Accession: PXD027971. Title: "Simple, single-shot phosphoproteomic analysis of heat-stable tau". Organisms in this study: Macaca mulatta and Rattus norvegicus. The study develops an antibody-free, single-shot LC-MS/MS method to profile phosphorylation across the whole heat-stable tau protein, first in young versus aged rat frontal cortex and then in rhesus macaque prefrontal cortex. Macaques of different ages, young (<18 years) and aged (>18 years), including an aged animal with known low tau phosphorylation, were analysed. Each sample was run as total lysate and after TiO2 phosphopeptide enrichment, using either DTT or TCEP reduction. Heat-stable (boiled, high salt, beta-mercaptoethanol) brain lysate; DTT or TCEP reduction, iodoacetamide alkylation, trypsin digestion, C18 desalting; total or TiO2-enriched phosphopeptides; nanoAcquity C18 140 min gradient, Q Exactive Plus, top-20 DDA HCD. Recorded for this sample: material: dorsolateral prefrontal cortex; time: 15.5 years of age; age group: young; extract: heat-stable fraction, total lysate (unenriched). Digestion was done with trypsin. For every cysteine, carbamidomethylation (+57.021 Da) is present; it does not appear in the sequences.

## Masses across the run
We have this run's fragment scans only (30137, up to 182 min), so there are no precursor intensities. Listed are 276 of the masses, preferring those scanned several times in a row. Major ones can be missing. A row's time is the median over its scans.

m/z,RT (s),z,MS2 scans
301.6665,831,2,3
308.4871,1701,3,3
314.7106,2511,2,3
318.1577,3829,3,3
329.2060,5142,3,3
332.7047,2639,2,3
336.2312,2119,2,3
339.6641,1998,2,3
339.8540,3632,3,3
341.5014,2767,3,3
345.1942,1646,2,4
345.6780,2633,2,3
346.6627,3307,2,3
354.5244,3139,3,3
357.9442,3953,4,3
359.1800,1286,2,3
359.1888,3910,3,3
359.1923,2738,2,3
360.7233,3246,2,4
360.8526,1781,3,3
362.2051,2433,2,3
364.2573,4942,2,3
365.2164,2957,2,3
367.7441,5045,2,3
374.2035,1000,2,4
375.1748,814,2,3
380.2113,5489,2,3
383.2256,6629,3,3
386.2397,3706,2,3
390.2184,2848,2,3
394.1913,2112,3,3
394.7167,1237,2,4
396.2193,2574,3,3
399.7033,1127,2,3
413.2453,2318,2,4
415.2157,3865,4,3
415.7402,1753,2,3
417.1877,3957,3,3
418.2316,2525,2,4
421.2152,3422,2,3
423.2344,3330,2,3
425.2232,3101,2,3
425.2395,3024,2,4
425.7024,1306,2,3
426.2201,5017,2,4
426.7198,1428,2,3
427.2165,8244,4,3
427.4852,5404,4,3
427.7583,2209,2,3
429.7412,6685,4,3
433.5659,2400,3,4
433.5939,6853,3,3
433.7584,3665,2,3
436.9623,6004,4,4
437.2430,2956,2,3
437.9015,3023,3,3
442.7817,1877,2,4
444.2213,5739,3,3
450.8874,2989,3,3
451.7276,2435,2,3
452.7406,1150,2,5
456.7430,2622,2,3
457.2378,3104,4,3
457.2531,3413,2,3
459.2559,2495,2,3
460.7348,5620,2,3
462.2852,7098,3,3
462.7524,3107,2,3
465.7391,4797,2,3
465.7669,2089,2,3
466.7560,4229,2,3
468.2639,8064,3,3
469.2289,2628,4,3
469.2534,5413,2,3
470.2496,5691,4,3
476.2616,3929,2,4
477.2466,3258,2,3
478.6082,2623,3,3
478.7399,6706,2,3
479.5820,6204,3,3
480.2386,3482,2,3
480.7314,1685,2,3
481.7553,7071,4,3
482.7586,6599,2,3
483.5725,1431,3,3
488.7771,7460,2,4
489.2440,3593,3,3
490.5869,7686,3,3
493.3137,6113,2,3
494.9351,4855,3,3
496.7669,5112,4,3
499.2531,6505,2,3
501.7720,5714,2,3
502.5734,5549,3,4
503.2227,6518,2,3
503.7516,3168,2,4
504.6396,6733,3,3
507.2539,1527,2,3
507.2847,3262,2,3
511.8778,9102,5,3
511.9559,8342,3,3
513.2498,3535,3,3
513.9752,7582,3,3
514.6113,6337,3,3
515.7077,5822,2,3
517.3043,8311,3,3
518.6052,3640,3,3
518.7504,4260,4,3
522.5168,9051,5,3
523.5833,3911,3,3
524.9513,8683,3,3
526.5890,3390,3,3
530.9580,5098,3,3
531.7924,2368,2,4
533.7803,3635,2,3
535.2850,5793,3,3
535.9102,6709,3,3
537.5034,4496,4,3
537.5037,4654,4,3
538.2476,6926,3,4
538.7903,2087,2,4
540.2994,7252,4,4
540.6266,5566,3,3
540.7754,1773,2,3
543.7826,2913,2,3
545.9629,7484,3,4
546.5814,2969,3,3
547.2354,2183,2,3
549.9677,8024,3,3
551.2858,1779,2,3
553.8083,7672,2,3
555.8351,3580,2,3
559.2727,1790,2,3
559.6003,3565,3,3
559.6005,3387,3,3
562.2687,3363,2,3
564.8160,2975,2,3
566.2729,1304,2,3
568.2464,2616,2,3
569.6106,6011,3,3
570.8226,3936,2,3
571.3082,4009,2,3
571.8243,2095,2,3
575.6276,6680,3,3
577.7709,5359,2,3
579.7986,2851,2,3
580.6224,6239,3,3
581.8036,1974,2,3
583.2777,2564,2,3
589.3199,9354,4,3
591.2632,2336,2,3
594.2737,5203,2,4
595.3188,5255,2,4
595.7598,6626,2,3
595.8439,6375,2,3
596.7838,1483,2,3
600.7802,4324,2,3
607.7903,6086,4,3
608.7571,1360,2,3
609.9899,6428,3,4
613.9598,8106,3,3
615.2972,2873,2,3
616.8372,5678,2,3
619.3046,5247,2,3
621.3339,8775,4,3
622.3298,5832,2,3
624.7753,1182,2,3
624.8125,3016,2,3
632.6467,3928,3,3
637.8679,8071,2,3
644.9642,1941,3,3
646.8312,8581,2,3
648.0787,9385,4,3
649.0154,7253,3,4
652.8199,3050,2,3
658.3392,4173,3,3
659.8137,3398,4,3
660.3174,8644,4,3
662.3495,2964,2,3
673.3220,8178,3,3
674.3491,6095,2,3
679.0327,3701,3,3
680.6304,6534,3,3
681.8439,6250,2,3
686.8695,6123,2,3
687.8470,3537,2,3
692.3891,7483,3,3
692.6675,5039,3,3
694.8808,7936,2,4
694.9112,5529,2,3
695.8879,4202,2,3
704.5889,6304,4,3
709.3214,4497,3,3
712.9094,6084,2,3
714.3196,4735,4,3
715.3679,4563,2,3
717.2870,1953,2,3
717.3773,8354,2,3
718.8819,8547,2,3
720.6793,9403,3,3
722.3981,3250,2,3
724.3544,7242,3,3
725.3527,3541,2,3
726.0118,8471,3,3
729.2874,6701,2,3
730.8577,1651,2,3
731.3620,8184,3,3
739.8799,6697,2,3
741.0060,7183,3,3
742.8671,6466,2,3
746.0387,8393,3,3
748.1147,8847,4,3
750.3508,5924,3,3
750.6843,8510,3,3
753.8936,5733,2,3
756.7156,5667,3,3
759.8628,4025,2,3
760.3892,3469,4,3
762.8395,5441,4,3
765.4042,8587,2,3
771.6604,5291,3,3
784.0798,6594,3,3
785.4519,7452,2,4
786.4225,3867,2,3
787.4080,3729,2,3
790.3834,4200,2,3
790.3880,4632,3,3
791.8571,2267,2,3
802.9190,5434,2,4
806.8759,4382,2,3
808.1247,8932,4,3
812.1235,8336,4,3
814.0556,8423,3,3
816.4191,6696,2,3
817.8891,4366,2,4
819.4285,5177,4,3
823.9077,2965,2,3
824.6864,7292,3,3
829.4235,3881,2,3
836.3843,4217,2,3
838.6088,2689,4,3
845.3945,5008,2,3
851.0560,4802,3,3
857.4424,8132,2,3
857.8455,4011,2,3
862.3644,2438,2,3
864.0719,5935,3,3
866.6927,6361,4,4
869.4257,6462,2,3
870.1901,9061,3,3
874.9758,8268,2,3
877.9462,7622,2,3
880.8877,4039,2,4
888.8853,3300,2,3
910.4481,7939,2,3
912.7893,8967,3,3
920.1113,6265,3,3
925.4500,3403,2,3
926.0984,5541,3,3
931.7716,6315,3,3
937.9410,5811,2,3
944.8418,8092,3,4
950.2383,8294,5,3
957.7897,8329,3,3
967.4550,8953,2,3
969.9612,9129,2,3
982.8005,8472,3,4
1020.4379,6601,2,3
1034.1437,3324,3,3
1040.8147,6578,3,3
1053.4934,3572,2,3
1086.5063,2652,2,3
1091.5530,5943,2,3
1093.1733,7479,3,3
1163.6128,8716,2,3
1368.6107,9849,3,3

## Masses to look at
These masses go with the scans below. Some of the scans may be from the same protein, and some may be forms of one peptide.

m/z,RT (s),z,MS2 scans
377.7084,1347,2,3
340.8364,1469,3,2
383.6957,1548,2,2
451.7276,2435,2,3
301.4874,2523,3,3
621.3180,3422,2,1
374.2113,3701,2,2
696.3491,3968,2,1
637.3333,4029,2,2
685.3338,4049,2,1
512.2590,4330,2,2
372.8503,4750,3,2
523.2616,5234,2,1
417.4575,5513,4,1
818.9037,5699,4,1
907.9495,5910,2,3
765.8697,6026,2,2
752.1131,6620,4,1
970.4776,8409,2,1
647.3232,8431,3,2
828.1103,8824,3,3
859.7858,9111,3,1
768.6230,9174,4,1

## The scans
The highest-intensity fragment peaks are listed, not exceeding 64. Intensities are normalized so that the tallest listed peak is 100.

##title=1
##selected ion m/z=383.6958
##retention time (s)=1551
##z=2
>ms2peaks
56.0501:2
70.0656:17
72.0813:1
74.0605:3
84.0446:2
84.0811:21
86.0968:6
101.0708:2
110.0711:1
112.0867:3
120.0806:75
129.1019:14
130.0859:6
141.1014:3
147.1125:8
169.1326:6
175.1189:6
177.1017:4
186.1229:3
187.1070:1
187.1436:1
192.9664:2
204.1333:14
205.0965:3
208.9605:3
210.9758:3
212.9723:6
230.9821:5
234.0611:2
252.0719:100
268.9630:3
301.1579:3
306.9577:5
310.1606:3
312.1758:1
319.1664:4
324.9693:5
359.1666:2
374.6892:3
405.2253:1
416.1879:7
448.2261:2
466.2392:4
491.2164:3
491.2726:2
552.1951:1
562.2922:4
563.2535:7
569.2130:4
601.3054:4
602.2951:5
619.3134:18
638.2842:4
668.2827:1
Best candidate: KDGFGSR (confidence 0.35) or GKDFSGR (confidence 0.25) or DRSGFGK (confidence 0.05)
More than one sequence is compatible with the scan.
Protein: Homeobox A6 (HOXA6, A0A5F8A595), if the peptide is right
Explained peaks for the first candidate:
84.0811  imm(K-NH3)
112.0867  imm(R-NH3)
120.0806  imm(F)
175.1189  y1+
301.1579  y3-H2O+
319.1664  y3+
374.6892  parent-H2O++
448.2261  b4+
466.2392  y4+
638.2842  y6+

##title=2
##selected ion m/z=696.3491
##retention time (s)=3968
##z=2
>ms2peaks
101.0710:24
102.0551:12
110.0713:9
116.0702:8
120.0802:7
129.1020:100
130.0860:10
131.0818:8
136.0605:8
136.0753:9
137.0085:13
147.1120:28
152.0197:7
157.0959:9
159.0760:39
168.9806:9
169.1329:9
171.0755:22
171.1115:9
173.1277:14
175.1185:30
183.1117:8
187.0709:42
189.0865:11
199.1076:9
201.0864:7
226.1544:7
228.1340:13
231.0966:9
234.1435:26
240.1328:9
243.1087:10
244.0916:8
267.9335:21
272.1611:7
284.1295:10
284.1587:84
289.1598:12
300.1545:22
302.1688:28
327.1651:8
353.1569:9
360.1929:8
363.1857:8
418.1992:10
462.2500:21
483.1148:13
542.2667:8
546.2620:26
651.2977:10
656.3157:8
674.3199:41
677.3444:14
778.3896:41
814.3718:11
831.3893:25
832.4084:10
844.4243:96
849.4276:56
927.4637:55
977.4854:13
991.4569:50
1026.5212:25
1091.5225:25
Best candidate: STLVM[Oxidation]GIQQENR (confidence 0.99)
Protein: FGFR1 oncogene partner 2 homolog (Fgfr1op2, Q6TA25, Rattus norvegicus)
Explained peaks:
101.0710  imm(Q)
102.0551  imm(E)
171.0755  b2-H2O+
175.1185  y1+
189.0865  b2+
284.1587  b3-H2O+
289.1598  y2+
302.1688  b3+
360.1929  internal-LVM[Oxidation]
418.1992  y3+
546.2620  y4+
656.3157  y5-H2O+
674.3199  y5+
844.4243  y7+
927.4637  y8-CH4SO+
991.4569  y8+
Further peaks fit a co-eluting peptide: DALNQATSQVESK (2+, m/z 695.84): y1+ 147.1120, b2+ 187.0709, y2+ 234.1435, b3+ 300.1545, y3+ 363.1857, y6+ 677.3444, y7+ 778.3896, y8+ 849.4276, y9+ 977.4854, y10+ 1091.5225

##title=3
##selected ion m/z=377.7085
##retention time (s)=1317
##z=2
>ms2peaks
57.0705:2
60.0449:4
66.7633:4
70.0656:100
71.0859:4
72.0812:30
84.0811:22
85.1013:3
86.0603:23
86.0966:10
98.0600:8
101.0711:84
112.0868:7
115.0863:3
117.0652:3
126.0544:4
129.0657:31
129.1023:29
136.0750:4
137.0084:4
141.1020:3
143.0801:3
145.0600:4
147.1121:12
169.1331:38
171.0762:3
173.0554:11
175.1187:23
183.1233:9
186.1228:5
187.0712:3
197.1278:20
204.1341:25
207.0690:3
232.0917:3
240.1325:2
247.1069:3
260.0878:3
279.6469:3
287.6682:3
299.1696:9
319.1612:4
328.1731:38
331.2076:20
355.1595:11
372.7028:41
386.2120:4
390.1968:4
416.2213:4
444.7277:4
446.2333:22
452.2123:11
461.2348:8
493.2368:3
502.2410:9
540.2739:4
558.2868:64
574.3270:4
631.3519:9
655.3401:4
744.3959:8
Best candidate: VPPAADGK (confidence 0.99)
Protein: BM88 antigen (EGK_05829, A0A8J8Y4J7)
Explained peaks:
70.0656  imm(P)
72.0812  imm(V)
84.0811  imm(K-NH3)
115.0863  internal-AA-CO
129.1023  y1-H2O+
143.0801  internal-AA
145.0600  internal-DG-CO
147.1121  y1+
169.1331  a2+
173.0554  internal-DG
186.1228  y2-H2O+
187.0712  internal-AD
197.1278  b2+
204.1341  y2+
240.1325  internal-PAA
279.6469  y6++
319.1612  y3+
328.1731  y7++
355.1595  internal-PAAD
390.1968  y4+
452.2123  internal-PPAAD
461.2348  y5+
540.2739  y6-H2O+
558.2868  y6+
655.3401  y7+

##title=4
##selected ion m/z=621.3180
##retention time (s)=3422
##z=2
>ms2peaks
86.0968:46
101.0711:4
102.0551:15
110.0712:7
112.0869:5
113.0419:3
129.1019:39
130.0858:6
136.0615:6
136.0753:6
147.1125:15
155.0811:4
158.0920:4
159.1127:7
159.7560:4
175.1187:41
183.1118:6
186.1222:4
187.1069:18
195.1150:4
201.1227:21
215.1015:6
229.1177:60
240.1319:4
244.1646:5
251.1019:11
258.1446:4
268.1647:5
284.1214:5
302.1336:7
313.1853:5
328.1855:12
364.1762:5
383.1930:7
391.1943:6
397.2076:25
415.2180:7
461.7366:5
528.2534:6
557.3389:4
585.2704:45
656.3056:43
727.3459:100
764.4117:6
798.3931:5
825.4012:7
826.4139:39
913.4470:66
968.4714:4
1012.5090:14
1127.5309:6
Best candidate: unknown
Seems to contain ions of: IDVSVAAGHTDR (2+, m/z 620.82): y1+ 175.1187, b2+ 229.1177, b3+ 328.1855, y3+ 391.1943, b4+ 415.2180, y4+ 528.2534, y5+ 585.2704, y7+ 727.3459, y8+ 826.4139, y9+ 913.4470

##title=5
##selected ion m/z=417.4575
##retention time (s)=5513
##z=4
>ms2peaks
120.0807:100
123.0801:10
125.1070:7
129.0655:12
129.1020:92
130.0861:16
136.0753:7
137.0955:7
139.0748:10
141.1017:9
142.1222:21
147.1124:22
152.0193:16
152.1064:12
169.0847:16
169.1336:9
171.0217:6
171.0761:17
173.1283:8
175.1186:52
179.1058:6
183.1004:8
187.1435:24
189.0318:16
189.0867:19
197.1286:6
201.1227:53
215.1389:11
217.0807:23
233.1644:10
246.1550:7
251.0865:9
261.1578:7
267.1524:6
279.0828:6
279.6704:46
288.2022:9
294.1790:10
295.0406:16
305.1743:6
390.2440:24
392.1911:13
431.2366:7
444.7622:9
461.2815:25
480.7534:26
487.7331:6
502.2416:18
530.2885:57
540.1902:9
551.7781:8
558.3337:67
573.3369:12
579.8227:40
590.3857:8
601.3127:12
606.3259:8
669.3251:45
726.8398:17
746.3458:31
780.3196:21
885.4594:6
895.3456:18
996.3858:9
Best candidate: unidentified

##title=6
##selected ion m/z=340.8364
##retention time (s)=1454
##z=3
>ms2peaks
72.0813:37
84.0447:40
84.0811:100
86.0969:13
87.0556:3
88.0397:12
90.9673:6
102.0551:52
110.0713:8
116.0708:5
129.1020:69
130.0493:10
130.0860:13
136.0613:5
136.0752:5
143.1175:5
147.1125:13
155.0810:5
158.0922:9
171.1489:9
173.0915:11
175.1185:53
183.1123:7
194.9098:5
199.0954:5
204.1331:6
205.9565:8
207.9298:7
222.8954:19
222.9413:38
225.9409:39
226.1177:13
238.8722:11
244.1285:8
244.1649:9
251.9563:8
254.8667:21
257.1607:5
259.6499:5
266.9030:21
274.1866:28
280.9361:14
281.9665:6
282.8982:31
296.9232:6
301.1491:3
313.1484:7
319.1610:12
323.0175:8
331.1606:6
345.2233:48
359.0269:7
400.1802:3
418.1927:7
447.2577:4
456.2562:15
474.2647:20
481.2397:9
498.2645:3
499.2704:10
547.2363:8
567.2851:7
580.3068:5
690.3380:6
Best candidate: DKSSEEAVR (confidence 0.98)
Protein: Tubulin polymerization-promoting protein (TPPP, F6YD17)
Explained peaks:
72.0813  imm(V)
84.0447  imm(E-H2O)
84.0811  imm(K-NH3)
88.0397  a1+
102.0551  imm(E)
158.0922  y1-NH3+
175.1185  y1+
226.1177  b2-H2O+
244.1285  b2+
257.1607  y2-NH3+
274.1866  y2+
313.1484  b3-H2O+
331.1606  b3+
345.2233  y3+
400.1802  b4-H2O+
418.1927  b4+
456.2562  y4-H2O+
474.2647  y4+
547.2363  b5+
690.3380  y6+

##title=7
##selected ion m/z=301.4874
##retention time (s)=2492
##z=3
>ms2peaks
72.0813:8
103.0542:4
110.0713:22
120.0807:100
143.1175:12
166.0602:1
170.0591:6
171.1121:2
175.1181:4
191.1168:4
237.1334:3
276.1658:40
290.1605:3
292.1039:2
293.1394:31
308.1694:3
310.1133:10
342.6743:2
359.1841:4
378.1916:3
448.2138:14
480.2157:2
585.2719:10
Best candidate: FAVHGDTR (confidence 0.99)
Protein: Tubulin polymerization-promoting protein (TPPP, F6YD17)
Explained peaks:
72.0813  imm(V)
110.0713  imm(H)
120.0807  imm(F)
143.1175  internal-AV-CO
171.1121  internal-AV
175.1181  y1+
191.1168  a2+
237.1334  internal-VH
276.1658  y2+
293.1394  y5++
308.1694  internal-AVH
310.1133  internal-HGD
342.6743  y6++
378.1916  y7++
448.2138  y4+
585.2719  y5+

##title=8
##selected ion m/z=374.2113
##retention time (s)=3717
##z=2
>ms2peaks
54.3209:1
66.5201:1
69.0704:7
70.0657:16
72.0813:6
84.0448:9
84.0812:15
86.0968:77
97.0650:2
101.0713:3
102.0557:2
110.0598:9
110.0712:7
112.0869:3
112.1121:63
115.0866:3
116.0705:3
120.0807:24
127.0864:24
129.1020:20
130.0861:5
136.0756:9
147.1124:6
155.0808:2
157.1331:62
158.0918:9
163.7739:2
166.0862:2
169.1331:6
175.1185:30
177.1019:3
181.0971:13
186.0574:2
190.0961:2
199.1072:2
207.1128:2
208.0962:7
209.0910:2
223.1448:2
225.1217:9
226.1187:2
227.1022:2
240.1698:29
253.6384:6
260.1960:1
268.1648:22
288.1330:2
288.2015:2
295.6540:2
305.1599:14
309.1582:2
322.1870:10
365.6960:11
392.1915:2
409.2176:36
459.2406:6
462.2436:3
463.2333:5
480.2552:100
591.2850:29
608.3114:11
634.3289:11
Best candidate: PGLASFR (confidence 0.65)
Explained peaks:
70.0657  imm(P)
86.0968  imm(L/I)
112.0869  imm(R-NH3)
120.0807  imm(F)
127.0864  a2+
155.0808  b2+
158.0918  y1-NH3+
175.1185  y1+
240.1698  a3+
268.1648  b3+
305.1599  y2-NH3+
322.1870  y2+
365.6960  parent-NH3++
392.1915  y3-NH3+
409.2176  y3+
462.2436  y4-H2O+
463.2333  y4-NH3+
480.2552  y4+

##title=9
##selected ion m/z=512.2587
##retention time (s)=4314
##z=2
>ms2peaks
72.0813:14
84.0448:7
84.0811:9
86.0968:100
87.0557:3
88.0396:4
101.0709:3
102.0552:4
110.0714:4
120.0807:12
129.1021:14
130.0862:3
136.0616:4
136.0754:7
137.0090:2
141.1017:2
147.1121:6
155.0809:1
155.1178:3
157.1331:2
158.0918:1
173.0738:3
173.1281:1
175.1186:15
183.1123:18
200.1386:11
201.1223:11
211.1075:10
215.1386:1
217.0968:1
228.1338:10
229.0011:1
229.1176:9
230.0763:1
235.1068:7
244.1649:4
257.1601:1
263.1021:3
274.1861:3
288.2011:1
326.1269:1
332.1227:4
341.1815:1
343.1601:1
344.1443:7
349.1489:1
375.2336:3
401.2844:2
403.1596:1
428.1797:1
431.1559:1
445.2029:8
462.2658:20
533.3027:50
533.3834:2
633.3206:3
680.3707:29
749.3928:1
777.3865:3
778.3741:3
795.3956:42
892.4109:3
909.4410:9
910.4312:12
Best candidate: LN[Deamidated]DFASTVR (confidence 0.95)
Protein: Cytochrome c oxidase subunit 5A, mitochondrial (COX5A, Q53CF8)
Explained peaks:
72.0813  imm(V)
86.0968  imm(L/I)
88.0396  imm(D)
120.0807  imm(F)
158.0918  y1-NH3+
175.1186  y1+
201.1223  a2+
211.1075  b2-H2O+
229.1176  b2+
235.1068  internal-DF-CO
257.1601  y2-NH3+
263.1021  internal-DF
274.1861  y2+
344.1443  b3+
375.2336  y3+
462.2658  y4+
533.3027  y5+
680.3707  y6+
777.3865  y7-H2O+
778.3741  y7-NH3+
795.3956  y7+
892.4109  y8-H2O+
910.4312  y8+

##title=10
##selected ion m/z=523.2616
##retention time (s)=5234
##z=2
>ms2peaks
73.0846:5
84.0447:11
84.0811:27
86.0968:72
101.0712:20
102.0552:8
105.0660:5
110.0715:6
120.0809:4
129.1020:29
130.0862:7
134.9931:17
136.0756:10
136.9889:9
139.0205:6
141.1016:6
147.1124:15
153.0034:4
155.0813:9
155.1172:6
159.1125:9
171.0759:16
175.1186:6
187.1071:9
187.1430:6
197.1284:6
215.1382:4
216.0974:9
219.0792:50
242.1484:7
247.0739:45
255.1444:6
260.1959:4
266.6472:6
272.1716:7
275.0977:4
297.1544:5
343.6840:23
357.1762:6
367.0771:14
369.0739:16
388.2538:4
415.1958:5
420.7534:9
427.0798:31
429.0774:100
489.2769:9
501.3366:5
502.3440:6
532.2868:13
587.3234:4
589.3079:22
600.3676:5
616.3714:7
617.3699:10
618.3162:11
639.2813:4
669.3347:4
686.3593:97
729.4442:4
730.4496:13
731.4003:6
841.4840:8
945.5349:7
Best candidate: DMLPGPYPR (confidence 0.99)
Protein: NADH dehydrogenase [ubiquinone] 1 beta subcomplex subunit 8, mitochondrial (A0A1D5RG69)
Explained peaks:
86.0968  imm(L/I)
136.0756  imm(Y)
175.1186  y1+
219.0792  a2+
247.0739  b2+
255.1444  y2-NH3+
266.6472  y4++
272.1716  y2+
343.6840  y6++
415.1958  internal-PGPY
532.2868  y4+
589.3079  y5+
669.3347  y6-NH3+
686.3593  y6+

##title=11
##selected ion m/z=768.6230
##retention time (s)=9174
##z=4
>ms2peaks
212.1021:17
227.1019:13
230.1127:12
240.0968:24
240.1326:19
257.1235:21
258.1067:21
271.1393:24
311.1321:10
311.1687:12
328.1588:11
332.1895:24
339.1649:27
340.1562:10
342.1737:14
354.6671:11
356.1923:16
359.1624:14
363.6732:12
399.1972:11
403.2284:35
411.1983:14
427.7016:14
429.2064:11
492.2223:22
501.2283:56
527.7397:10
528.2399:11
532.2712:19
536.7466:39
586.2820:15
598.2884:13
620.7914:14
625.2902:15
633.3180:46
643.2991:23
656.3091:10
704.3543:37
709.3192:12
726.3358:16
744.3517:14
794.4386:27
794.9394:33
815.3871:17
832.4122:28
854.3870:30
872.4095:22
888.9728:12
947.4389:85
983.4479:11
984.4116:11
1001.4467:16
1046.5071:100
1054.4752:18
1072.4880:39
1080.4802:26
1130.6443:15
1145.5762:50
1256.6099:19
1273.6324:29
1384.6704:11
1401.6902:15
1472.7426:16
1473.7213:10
Best candidate: QQVEGTTQEAVSAAGAAAQQVVDQATEAGQK (confidence 0.90)
Protein: a variant or close relative of Adipose specific 2 (C10orf116, F7H4Y0)
Explained peaks:
212.1021  internal-TQ-H2O
230.1127  internal-TQ
240.0968  b2-NH3+
257.1235  b2+
258.1067  internal-QE
271.1393  internal-AAQ
328.1588  internal-AQQ
332.1895  y3+
339.1649  b3-NH3+
342.1737  internal-AAAQ
356.1923  b3+
399.1972  internal-AAQQ
403.2284  y4+
532.2712  y5+
625.2902  b6-H2O+
633.3180  y6+
643.2991  b6+
704.3543  y7+
726.3358  b7-H2O+
744.3517  b7+
815.3871  y8-NH3+
832.4122  y8+
872.4095  b8+
947.4389  y9+
983.4479  b9-H2O+
1001.4467  b9+
1046.5071  y10+
1054.4752  b10-H2O+
1072.4880  b10+
1145.5762  y11+
1256.6099  y12-NH3+
1273.6324  y12+
1384.6704  y13-NH3+
1401.6902  y13+

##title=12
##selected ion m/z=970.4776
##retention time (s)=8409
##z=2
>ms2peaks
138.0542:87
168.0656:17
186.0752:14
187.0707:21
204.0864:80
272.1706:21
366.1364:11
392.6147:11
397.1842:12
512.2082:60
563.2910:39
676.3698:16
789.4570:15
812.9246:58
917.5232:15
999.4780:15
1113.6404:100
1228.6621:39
Best candidate: GEEPGGGQDPVQLLSGFPR (confidence 0.99)
Protein: UBX domain-containing protein 1 (UBXN1, H9Z9J6)
Explained peaks:
187.0707  b2+
272.1706  y2+
397.1842  internal-PGGGQ
512.2082  internal-PGGGQD
563.2910  y5+
676.3698  y6+
789.4570  y7+
812.9246  y16++
917.5232  y8+
1113.6404  y10+
1228.6621  y11+

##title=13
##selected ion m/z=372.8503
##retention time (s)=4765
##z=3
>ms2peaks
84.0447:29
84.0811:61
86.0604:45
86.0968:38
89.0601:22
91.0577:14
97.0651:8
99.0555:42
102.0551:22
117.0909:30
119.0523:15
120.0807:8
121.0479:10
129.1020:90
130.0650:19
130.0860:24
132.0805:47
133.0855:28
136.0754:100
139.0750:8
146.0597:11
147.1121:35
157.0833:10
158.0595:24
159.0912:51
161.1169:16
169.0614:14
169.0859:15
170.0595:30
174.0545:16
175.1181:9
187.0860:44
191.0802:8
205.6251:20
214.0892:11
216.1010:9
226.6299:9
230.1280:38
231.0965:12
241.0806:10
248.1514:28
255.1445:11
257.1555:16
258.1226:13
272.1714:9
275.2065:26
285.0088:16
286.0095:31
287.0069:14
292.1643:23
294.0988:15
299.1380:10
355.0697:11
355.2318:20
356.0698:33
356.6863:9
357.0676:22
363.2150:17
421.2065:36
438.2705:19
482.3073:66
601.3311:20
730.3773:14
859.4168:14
Best candidate: AWEEYYKK (confidence 0.99)
Protein: Far upstream element-binding protein 2 (KHSRP, F7G3Z1) (or a close relative)
Explained peaks:
84.0447  imm(E-H2O)
84.0811  imm(K-NH3)
102.0551  imm(E)
129.1020  y1-H2O+
130.0860  y1-NH3+
136.0754  imm(Y)
147.1121  y1+
159.0912  imm(W)
230.1280  a2+
258.1226  b2+
275.2065  y2+
356.6863  y5-H2O++
421.2065  y6-H2O++
438.2705  y3+
601.3311  y4+
730.3773  y5+
859.4168  y6+

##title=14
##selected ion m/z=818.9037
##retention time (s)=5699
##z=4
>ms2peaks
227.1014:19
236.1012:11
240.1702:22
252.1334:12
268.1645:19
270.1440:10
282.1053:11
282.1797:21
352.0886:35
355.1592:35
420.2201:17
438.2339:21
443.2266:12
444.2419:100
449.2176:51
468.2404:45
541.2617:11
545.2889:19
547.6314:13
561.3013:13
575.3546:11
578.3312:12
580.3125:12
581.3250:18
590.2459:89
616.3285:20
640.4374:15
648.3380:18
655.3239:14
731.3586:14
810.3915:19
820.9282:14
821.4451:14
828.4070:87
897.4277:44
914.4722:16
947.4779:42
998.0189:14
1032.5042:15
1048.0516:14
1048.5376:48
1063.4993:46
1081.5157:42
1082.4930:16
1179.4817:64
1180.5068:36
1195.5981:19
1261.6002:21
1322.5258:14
Best candidate: ADPALLNNHSNLKPAPTAPAVPSS[Phospho]PDATPEAK at M+1 (confidence 0.75)
Protein: BM88 antigen (EGK_05829, A0A8J8Y4J7), if the peptide is right
Explained peaks:
227.1014  internal-PE
252.1334  internal-APT-H2O
268.1645  internal-PAV
270.1440  internal-APT
282.1797  internal-PAL
352.0886  internal-PSS[Phospho]
355.1592  b4+
438.2339  internal-PAPTA
444.2419  y4+
449.2176  y9-H3PO4++
468.2404  b5+
541.2617  y11-H3PO4++
545.2889  y5+
581.3250  b6+
590.2459  y11++
616.3285  y6+
731.3586  y7+
810.3915  y8-H2O+
828.4070  y8+
897.4277  y9-H3PO4+
1081.5157  y11-H3PO4+
1179.4817  y11+

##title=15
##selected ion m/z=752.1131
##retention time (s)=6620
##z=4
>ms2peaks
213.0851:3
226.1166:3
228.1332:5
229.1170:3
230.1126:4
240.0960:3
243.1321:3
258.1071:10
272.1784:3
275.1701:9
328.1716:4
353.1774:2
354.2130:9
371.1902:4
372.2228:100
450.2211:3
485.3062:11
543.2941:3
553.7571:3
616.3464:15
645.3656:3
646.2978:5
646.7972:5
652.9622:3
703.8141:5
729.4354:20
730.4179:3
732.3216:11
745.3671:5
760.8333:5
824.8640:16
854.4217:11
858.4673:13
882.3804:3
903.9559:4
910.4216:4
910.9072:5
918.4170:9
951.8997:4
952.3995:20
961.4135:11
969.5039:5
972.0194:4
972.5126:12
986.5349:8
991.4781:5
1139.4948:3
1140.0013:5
Best candidate: GRGGPPGQFHDNAN[Deamidated]GGQNGTVQEIMIPAGK (confidence 0.95) or GRGGPPGQFHDN[Deamidated]ANGGQNGTVQEIMIPAGK (confidence 0.05)
Localization is not certain.
Protein: Far upstream element-binding protein 2 (KHSRP, F7G3Z1)
Explained peaks for the first candidate:
226.1166  internal-PAG
228.1332  internal-VQ
230.1126  internal-QE-CO
240.0960  internal-QE-H2O
243.1321  internal-EI
258.1071  internal-QE
275.1701  y3+
328.1716  b4+
354.2130  y4-H2O+
371.1902  internal-QEI
372.2228  y4+
485.3062  y5+
553.7571  b11++
616.3464  y6+
646.2978  b13++
646.7972  b13++ iso1
703.8141  b14++
729.4354  y7+
732.3216  b15++
760.8333  b16++
824.8640  b17++
854.4217  b9+
858.4673  y8+
952.3995  b20-NH3++
969.5039  y9-NH3+
986.5349  y9+
991.4781  b10+

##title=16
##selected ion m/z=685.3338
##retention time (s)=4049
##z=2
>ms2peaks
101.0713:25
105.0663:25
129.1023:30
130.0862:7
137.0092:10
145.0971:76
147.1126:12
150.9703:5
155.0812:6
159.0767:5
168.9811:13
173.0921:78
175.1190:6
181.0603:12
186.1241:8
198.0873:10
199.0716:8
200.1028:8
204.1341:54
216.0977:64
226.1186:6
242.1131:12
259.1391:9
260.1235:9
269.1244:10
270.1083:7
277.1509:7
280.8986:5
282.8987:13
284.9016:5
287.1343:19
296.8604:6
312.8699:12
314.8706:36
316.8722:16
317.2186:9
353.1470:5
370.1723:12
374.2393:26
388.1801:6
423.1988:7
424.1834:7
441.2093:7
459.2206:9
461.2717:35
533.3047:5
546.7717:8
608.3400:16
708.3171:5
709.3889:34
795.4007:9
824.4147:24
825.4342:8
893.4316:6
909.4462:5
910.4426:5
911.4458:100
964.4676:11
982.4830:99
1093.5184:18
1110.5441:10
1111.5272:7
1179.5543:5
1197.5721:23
Best candidate: TASQASDTFSGIGK (confidence 0.99)
Protein: Adipose specific 2 (C10orf116, F7H4Y0)
Explained peaks:
101.0713  imm(Q)
129.1023  y1-H2O+
130.0862  y1-NH3+
145.0971  a2+
147.1126  y1+
155.0812  b2-H2O+
159.0767  internal-AS
173.0921  b2+
186.1241  y2-H2O+
198.0873  internal-SQ-H2O
200.1028  internal-QA
204.1341  y2+
216.0977  internal-SQ
242.1131  b3-H2O+
260.1235  b3+
269.1244  internal-ASQ-H2O
287.1343  internal-ASQ
317.2186  y3+
370.1723  b4-H2O+
374.2393  y4+
388.1801  b4+
441.2093  b5-H2O+
459.2206  b5+
461.2717  y5+
546.7717  y11-H2O++
608.3400  y6+
709.3889  y7+
824.4147  y8+
893.4316  y9-H2O+
911.4458  y9+
964.4676  y10-H2O+
982.4830  y10+
1093.5184  y11-NH3+
1110.5441  y11+
1179.5543  y12-H2O+
1197.5721  y12+

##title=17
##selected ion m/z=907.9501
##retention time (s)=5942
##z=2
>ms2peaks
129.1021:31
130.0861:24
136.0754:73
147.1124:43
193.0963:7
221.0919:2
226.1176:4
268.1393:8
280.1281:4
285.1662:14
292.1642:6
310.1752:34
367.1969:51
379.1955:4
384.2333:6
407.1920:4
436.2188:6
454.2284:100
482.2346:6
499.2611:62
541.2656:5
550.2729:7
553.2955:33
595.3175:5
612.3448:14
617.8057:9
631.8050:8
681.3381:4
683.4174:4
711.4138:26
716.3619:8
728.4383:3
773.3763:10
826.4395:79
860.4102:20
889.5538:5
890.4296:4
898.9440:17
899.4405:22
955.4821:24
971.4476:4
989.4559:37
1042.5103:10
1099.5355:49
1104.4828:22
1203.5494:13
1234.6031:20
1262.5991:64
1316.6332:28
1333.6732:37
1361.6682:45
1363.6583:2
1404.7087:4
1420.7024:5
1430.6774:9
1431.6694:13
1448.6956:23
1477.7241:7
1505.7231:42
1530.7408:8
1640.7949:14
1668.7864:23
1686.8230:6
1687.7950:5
Best candidate: AGRVDLVDESGYVSGYK (confidence 0.99)
Protein: Tubulin polymerization-promoting protein (TPPP, F6YD17)
Explained peaks:
129.1021  y1-H2O+
130.0861  y1-NH3+
136.0754  imm(Y)
147.1124  y1+
193.0963  internal-GY-CO
221.0919  internal-GY
268.1393  b3-NH3+
285.1662  b3+
292.1642  y2-H2O+
310.1752  y2+
367.1969  y3+
384.2333  b4+
407.1920  internal-SGYV
436.2188  y4-H2O+
454.2284  y4+
482.2346  b5-NH3+
499.2611  b5+
541.2656  b11-H2O++
550.2729  b11++
553.2955  y5+
595.3175  b6-NH3+
612.3448  b6+
631.8050  b12++
681.3381  b13++
683.4174  a7+
711.4138  b7+
716.3619  y6+
773.3763  y7+
826.4395  b8+
860.4102  y8+
898.9440  parent-H2O++
899.4405  parent-NH3++
955.4821  b9+
971.4476  y9-H2O+
989.4559  y9+
1042.5103  b10+
1099.5355  b11+
1104.4828  y10+
1203.5494  y11+
1234.6031  a12+
1262.5991  b12+
1316.6332  y12+
1333.6732  a13+
1361.6682  b13+
1420.7024  a14+
1430.6774  b14-H2O+
1431.6694  y13+
1448.6956  b14+
1477.7241  a15+
1505.7231  b15+
1530.7408  y14+
1640.7949  a16+
1668.7864  b16+
1686.8230  y15+

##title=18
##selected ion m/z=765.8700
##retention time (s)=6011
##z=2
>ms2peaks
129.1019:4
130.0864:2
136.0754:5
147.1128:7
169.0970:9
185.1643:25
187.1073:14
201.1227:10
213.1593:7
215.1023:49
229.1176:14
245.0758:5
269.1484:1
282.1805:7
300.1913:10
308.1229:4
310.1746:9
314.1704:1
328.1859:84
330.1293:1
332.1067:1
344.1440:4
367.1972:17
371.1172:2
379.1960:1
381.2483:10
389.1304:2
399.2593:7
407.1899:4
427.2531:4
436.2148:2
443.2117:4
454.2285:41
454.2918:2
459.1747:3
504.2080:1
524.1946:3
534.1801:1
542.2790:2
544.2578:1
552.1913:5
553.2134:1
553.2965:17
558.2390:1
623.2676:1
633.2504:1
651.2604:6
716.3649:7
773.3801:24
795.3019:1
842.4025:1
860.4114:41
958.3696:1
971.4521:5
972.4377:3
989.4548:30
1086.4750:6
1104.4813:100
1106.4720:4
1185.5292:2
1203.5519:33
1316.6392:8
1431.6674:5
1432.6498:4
Relative to scan 17, the neutral mass is about 284.16 Da lighter. The peaks in common include that scan's y6+, y7+, y8+, y9+, y10+, y11+, y12+ and y13+. Shifted by that mass: that scan's b5+ to 215.1023 (b2+ here), b6+ to 328.1859 (b3+ here), b7+ to 427.2531 (b4+ here), b8+ to 542.2790 (b5+ here).
Best candidate: VDLVDESGYVSGYK (confidence 0.99)
Protein: Tubulin polymerization-promoting protein (TPPP, F6YD17)
Explained peaks:
129.1019  y1-H2O+
130.0864  y1-NH3+
136.0754  imm(Y)
147.1128  y1+
185.1643  internal-LV-CO
187.1073  a2+
201.1227  internal-DL-CO
213.1593  internal-LV
215.1023  b2+
229.1176  internal-DL
245.0758  internal-DE
300.1913  a3+
308.1229  internal-SGY
310.1746  y2+
328.1859  b3+
332.1067  internal-DES
344.1440  internal-VDE
367.1972  y3+
389.1304  internal-DESG
399.2593  a4+
407.1899  internal-SGYV
427.2531  b4+
436.2148  y4-H2O+
443.2117  internal-DLVD
454.2285  y4+
542.2790  b5+
553.2965  y5+
716.3649  y6+
773.3801  y7+
842.4025  y8-H2O+
860.4114  y8+
971.4521  y9-H2O+
972.4377  y9-NH3+
989.4548  y9+
1086.4750  y10-H2O+
1104.4813  y10+
1185.5292  y11-H2O+
1203.5519  y11+
1316.6392  y12+
1431.6674  y13+

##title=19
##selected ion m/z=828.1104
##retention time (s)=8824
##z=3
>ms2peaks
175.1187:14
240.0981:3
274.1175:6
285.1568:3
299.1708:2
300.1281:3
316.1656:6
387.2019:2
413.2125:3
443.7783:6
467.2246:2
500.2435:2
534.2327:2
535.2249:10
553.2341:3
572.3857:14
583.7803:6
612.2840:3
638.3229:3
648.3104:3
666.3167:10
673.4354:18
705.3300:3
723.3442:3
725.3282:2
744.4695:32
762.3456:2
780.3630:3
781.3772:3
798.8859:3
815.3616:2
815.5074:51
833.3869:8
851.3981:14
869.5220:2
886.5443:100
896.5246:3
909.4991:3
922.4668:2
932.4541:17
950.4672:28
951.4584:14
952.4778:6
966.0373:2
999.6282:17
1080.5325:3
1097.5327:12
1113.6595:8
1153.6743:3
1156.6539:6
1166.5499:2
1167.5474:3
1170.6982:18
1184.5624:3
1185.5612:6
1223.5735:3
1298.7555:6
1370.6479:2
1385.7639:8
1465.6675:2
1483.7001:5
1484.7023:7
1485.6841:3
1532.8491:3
Best candidate: EQASHLGGAVFSGAGNIAAATGLVKR (confidence 0.99)
Protein: Beta-synuclein (EGK_17180, A0A8J8Y699)
Explained peaks:
175.1187  y1+
240.0981  b2-H2O+
285.1568  internal-GNI
299.1708  internal-NIA
300.1281  internal-GAGN
443.7783  y9++
467.2246  b10-NH3++
535.2249  b5-H2O+
553.2341  b5+
572.3857  y5+
583.7803  b12-H2O++
612.2840  b13-H2O++
638.3229  a6+
648.3104  b6-H2O+
666.3167  b6+
673.4354  y6+
705.3300  b7-H2O+
723.3442  b7+
744.4695  y7+
762.3456  b8-H2O+
780.3630  b8+
798.8859  b17++
815.5074  y8+
833.3869  b9-H2O+
851.3981  b9+
869.5220  y9-NH3+
886.5443  y9+
922.4668  a10+
932.4541  b10-H2O+
950.4672  b10+
999.6282  y10+
1097.5327  b11+
1113.6595  y11+
1153.6743  y12-NH3+
1166.5499  b12-H2O+
1167.5474  b12-NH3+
1170.6982  y12+
1184.5624  b12+
1223.5735  b13-H2O+
1298.7555  y14+
1385.7639  y15+
1465.6675  b16-H2O+
1483.7001  b16+
1484.7023  b16+ iso1
1532.8491  y16+

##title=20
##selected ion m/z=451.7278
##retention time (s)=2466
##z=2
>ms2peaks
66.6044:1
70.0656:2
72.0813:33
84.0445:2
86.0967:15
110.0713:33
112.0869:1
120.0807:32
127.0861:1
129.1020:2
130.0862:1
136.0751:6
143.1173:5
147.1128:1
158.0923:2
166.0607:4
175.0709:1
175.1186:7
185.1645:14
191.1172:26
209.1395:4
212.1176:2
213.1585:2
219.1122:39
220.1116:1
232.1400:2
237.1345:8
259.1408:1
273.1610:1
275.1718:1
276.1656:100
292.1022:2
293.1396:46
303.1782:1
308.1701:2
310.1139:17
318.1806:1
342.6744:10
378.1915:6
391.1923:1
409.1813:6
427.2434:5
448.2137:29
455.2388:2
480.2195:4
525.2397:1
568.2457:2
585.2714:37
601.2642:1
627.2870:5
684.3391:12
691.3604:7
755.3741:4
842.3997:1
The same neutral mass as scan 7, at another charge and at about the same time. Recurring here: scan 7's y1+, y2+, y4+, y5+, y5++, y6++ and y7++.
Best candidate: FAVHGDTR (confidence 0.99)
Protein: Tubulin polymerization-promoting protein (TPPP, F6YD17)
Explained peaks:
72.0813  imm(V)
110.0713  imm(H)
112.0869  imm(R-NH3)
120.0807  imm(F)
158.0923  y1-NH3+
175.1186  y1+
191.1172  a2+
209.1395  internal-VH-CO
219.1122  b2+
237.1345  internal-VH
259.1408  y2-NH3+
276.1656  y2+
293.1396  y5++
308.1701  internal-AVH
310.1139  internal-HGD
318.1806  b3+
342.6744  y6++
378.1915  y7++
391.1923  y3+
409.1813  internal-VHGD
427.2434  a4+
448.2137  y4+
455.2388  b4+
568.2457  y5-NH3+
585.2714  y5+
627.2870  b6+
684.3391  y6+
755.3741  y7+

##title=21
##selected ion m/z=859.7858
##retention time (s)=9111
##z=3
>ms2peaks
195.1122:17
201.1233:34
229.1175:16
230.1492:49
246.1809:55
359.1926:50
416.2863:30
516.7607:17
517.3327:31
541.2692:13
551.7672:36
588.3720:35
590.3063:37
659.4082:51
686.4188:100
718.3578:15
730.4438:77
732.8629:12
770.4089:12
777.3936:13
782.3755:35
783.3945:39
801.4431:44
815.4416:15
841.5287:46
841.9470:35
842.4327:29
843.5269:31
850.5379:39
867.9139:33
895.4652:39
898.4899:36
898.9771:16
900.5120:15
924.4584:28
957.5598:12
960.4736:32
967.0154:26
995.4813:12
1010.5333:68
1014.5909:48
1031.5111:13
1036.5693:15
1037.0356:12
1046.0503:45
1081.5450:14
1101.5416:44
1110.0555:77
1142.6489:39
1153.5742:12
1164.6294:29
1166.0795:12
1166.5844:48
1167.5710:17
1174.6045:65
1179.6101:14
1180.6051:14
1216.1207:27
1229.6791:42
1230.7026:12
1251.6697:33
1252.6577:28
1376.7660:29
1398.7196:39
Best candidate: unidentified

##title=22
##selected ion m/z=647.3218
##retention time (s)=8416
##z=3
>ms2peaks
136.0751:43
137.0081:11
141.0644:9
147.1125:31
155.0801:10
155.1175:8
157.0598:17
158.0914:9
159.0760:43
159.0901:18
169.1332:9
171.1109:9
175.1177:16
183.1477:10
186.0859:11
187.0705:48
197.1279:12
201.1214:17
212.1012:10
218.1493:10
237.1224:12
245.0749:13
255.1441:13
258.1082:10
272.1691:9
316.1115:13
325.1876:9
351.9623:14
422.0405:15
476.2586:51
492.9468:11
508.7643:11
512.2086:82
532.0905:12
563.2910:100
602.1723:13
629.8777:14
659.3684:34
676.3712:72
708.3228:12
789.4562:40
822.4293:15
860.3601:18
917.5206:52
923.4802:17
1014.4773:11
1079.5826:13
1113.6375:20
Same neutral mass as scan 12, at another charge and at about the same time. The peaks in common include that scan's b2+, y2+, y5+, y6+, y7+, y8+ and y10+.
Best candidate: GEEPGGGQDPVQLLSGFPR (confidence 0.99)
Protein: UBX domain-containing protein 1 (UBXN1, H9Z9J6)
Explained peaks:
155.0801  internal-PG
158.0914  y1-NH3+
159.0760  a2+
169.1332  internal-PV-CO
175.1177  y1+
186.0859  internal-GQ
187.0705  b2+
197.1279  internal-PV
201.1214  internal-LS
212.1012  internal-PGG
255.1441  y2-NH3+
272.1691  y2+
316.1115  b3+
325.1876  internal-PVQ
476.2586  y4+
512.2086  internal-PGGGQD
563.2910  y5+
676.3712  y6+
789.4562  y7+
917.5206  y8+
1113.6375  y10+
Further peaks fit a co-eluting peptide: KTEEAGDEVETFGLGVTYEQALAK (4+, m/z 647.07): y1+ 147.1125, y2+ 218.1493, y6+ 659.3684, y7+ 822.4293, b8+ 860.3601, y8+ 923.4802

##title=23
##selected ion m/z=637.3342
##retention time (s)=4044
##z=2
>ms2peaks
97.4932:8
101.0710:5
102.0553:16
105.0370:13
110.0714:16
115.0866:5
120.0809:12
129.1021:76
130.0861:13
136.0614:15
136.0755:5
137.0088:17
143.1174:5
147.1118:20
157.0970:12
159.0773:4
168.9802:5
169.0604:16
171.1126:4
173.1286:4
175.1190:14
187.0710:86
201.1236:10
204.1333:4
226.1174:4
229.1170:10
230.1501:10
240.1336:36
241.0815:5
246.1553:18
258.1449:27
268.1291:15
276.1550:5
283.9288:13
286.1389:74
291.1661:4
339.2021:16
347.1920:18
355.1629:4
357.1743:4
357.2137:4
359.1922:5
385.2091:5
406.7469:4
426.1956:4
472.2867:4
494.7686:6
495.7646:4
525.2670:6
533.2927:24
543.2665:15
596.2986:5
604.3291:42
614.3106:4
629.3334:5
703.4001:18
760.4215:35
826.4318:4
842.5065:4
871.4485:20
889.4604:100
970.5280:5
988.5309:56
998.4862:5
Best candidate: EGVVQ[Deamidated]GVASVAEK (confidence 0.99)
Protein: Beta-synuclein (EGK_17180, A0A8J8Y699)
Explained peaks:
102.0553  a1+
129.1021  y1-H2O+
130.0861  y1-NH3+
143.1174  internal-VA-CO
147.1118  y1+
157.0970  internal-GV
159.0773  a2+
169.0604  b2-H2O+
171.1126  internal-VA
187.0710  b2+
201.1236  internal-VQ[Deamidated]-CO
229.1170  internal-VQ[Deamidated]
258.1449  a3+
268.1291  b3-H2O+
276.1550  y2+
286.1389  b3+
347.1920  y3+
357.1743  internal-Q[Deamidated]GVA
357.2137  a4+
385.2091  b4+
494.7686  y10++
533.2927  y5+
604.3291  y6+
703.4001  y7+
760.4215  y8+
871.4485  y9-H2O+
889.4604  y9+
970.5280  y10-H2O+
988.5309  y10+

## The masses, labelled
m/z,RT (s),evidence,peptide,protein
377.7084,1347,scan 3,VPPAADGK,BM88 antigen (A0A8J8Y4J7)
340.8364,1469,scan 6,DKSSEEAVR,TPPP
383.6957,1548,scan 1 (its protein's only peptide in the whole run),KDGFGSR (only a guess),"HOXA6, if the peptide is right (rests on one peptide)"
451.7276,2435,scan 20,FAVHGDTR,TPPP
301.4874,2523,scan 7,FAVHGDTR,TPPP
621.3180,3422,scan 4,unknown,-
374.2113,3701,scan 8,PGLASFR (uncertain),-
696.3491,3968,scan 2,STLVM[Oxidation]GIQQENR,Fgfr1op2
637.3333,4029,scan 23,EGVVQ[Deamidated]GVASVAEK,Beta-synuclein (A0A8J8Y699)
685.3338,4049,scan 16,TASQASDTFSGIGK,C10orf116
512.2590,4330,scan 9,LN[Deamidated]DFASTVR,COX5A
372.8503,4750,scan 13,AWEEYYKK,KHSRP (or a close relative)
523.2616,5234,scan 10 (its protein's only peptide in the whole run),DMLPGPYPR,"NADH dehydrogenase [ubiquinone] 1 beta subcomplex subunit 8, mitochondrial (A0A1D5RG69) (rests on one peptide)"
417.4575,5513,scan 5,unknown,-
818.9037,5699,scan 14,ADPALLNNHSNLKPAPTAPAVPSS[Phospho]PDATPEAK at M+1 (uncertain),"BM88 antigen (A0A8J8Y4J7), if the peptide is right"
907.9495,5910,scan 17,AGRVDLVDESGYVSGYK,TPPP
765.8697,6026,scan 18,VDLVDESGYVSGYK,TPPP
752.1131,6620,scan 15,GRGGPPGQFHDNAN[Deamidated]GGQNGTVQEIMIPAGK (site uncertain),KHSRP
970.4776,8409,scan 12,GEEPGGGQDPVQLLSGFPR,UBXN1
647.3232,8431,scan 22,GEEPGGGQDPVQLLSGFPR,UBXN1
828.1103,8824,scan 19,EQASHLGGAVFSGAGNIAAATGLVKR,Beta-synuclein (A0A8J8Y699)
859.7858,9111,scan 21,unknown,-
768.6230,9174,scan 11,QQVEGTTQEAVSAAGAAAQQVVDQATEAGQK,a variant or close relative of C10orf116

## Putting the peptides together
- Scans 6, 7, 17, 18 and 20: 4 peptides of Tubulin polymerization-promoting protein (TPPP, F6YD17). These scans cover residues 58-65, 130-138 and 190-206 of its 219 residues.
- Scans 11 and 16: 2 peptides of Adipose specific 2 (C10orf116, F7H4Y0) or of its close relatives.
- Scans 13 and 15: 2 peptides of Far upstream element-binding protein 2 (KHSRP, F7G3Z1). These scans cover residues 215-244 and 621-628 of its 711 residues. 1 of the peptides could also come from a close relative.
- Scans 19 and 23: 2 peptides of Beta-synuclein (EGK_17180, A0A8J8Y699). These scans cover residues 46-58 and 61-86 of its 134 residues.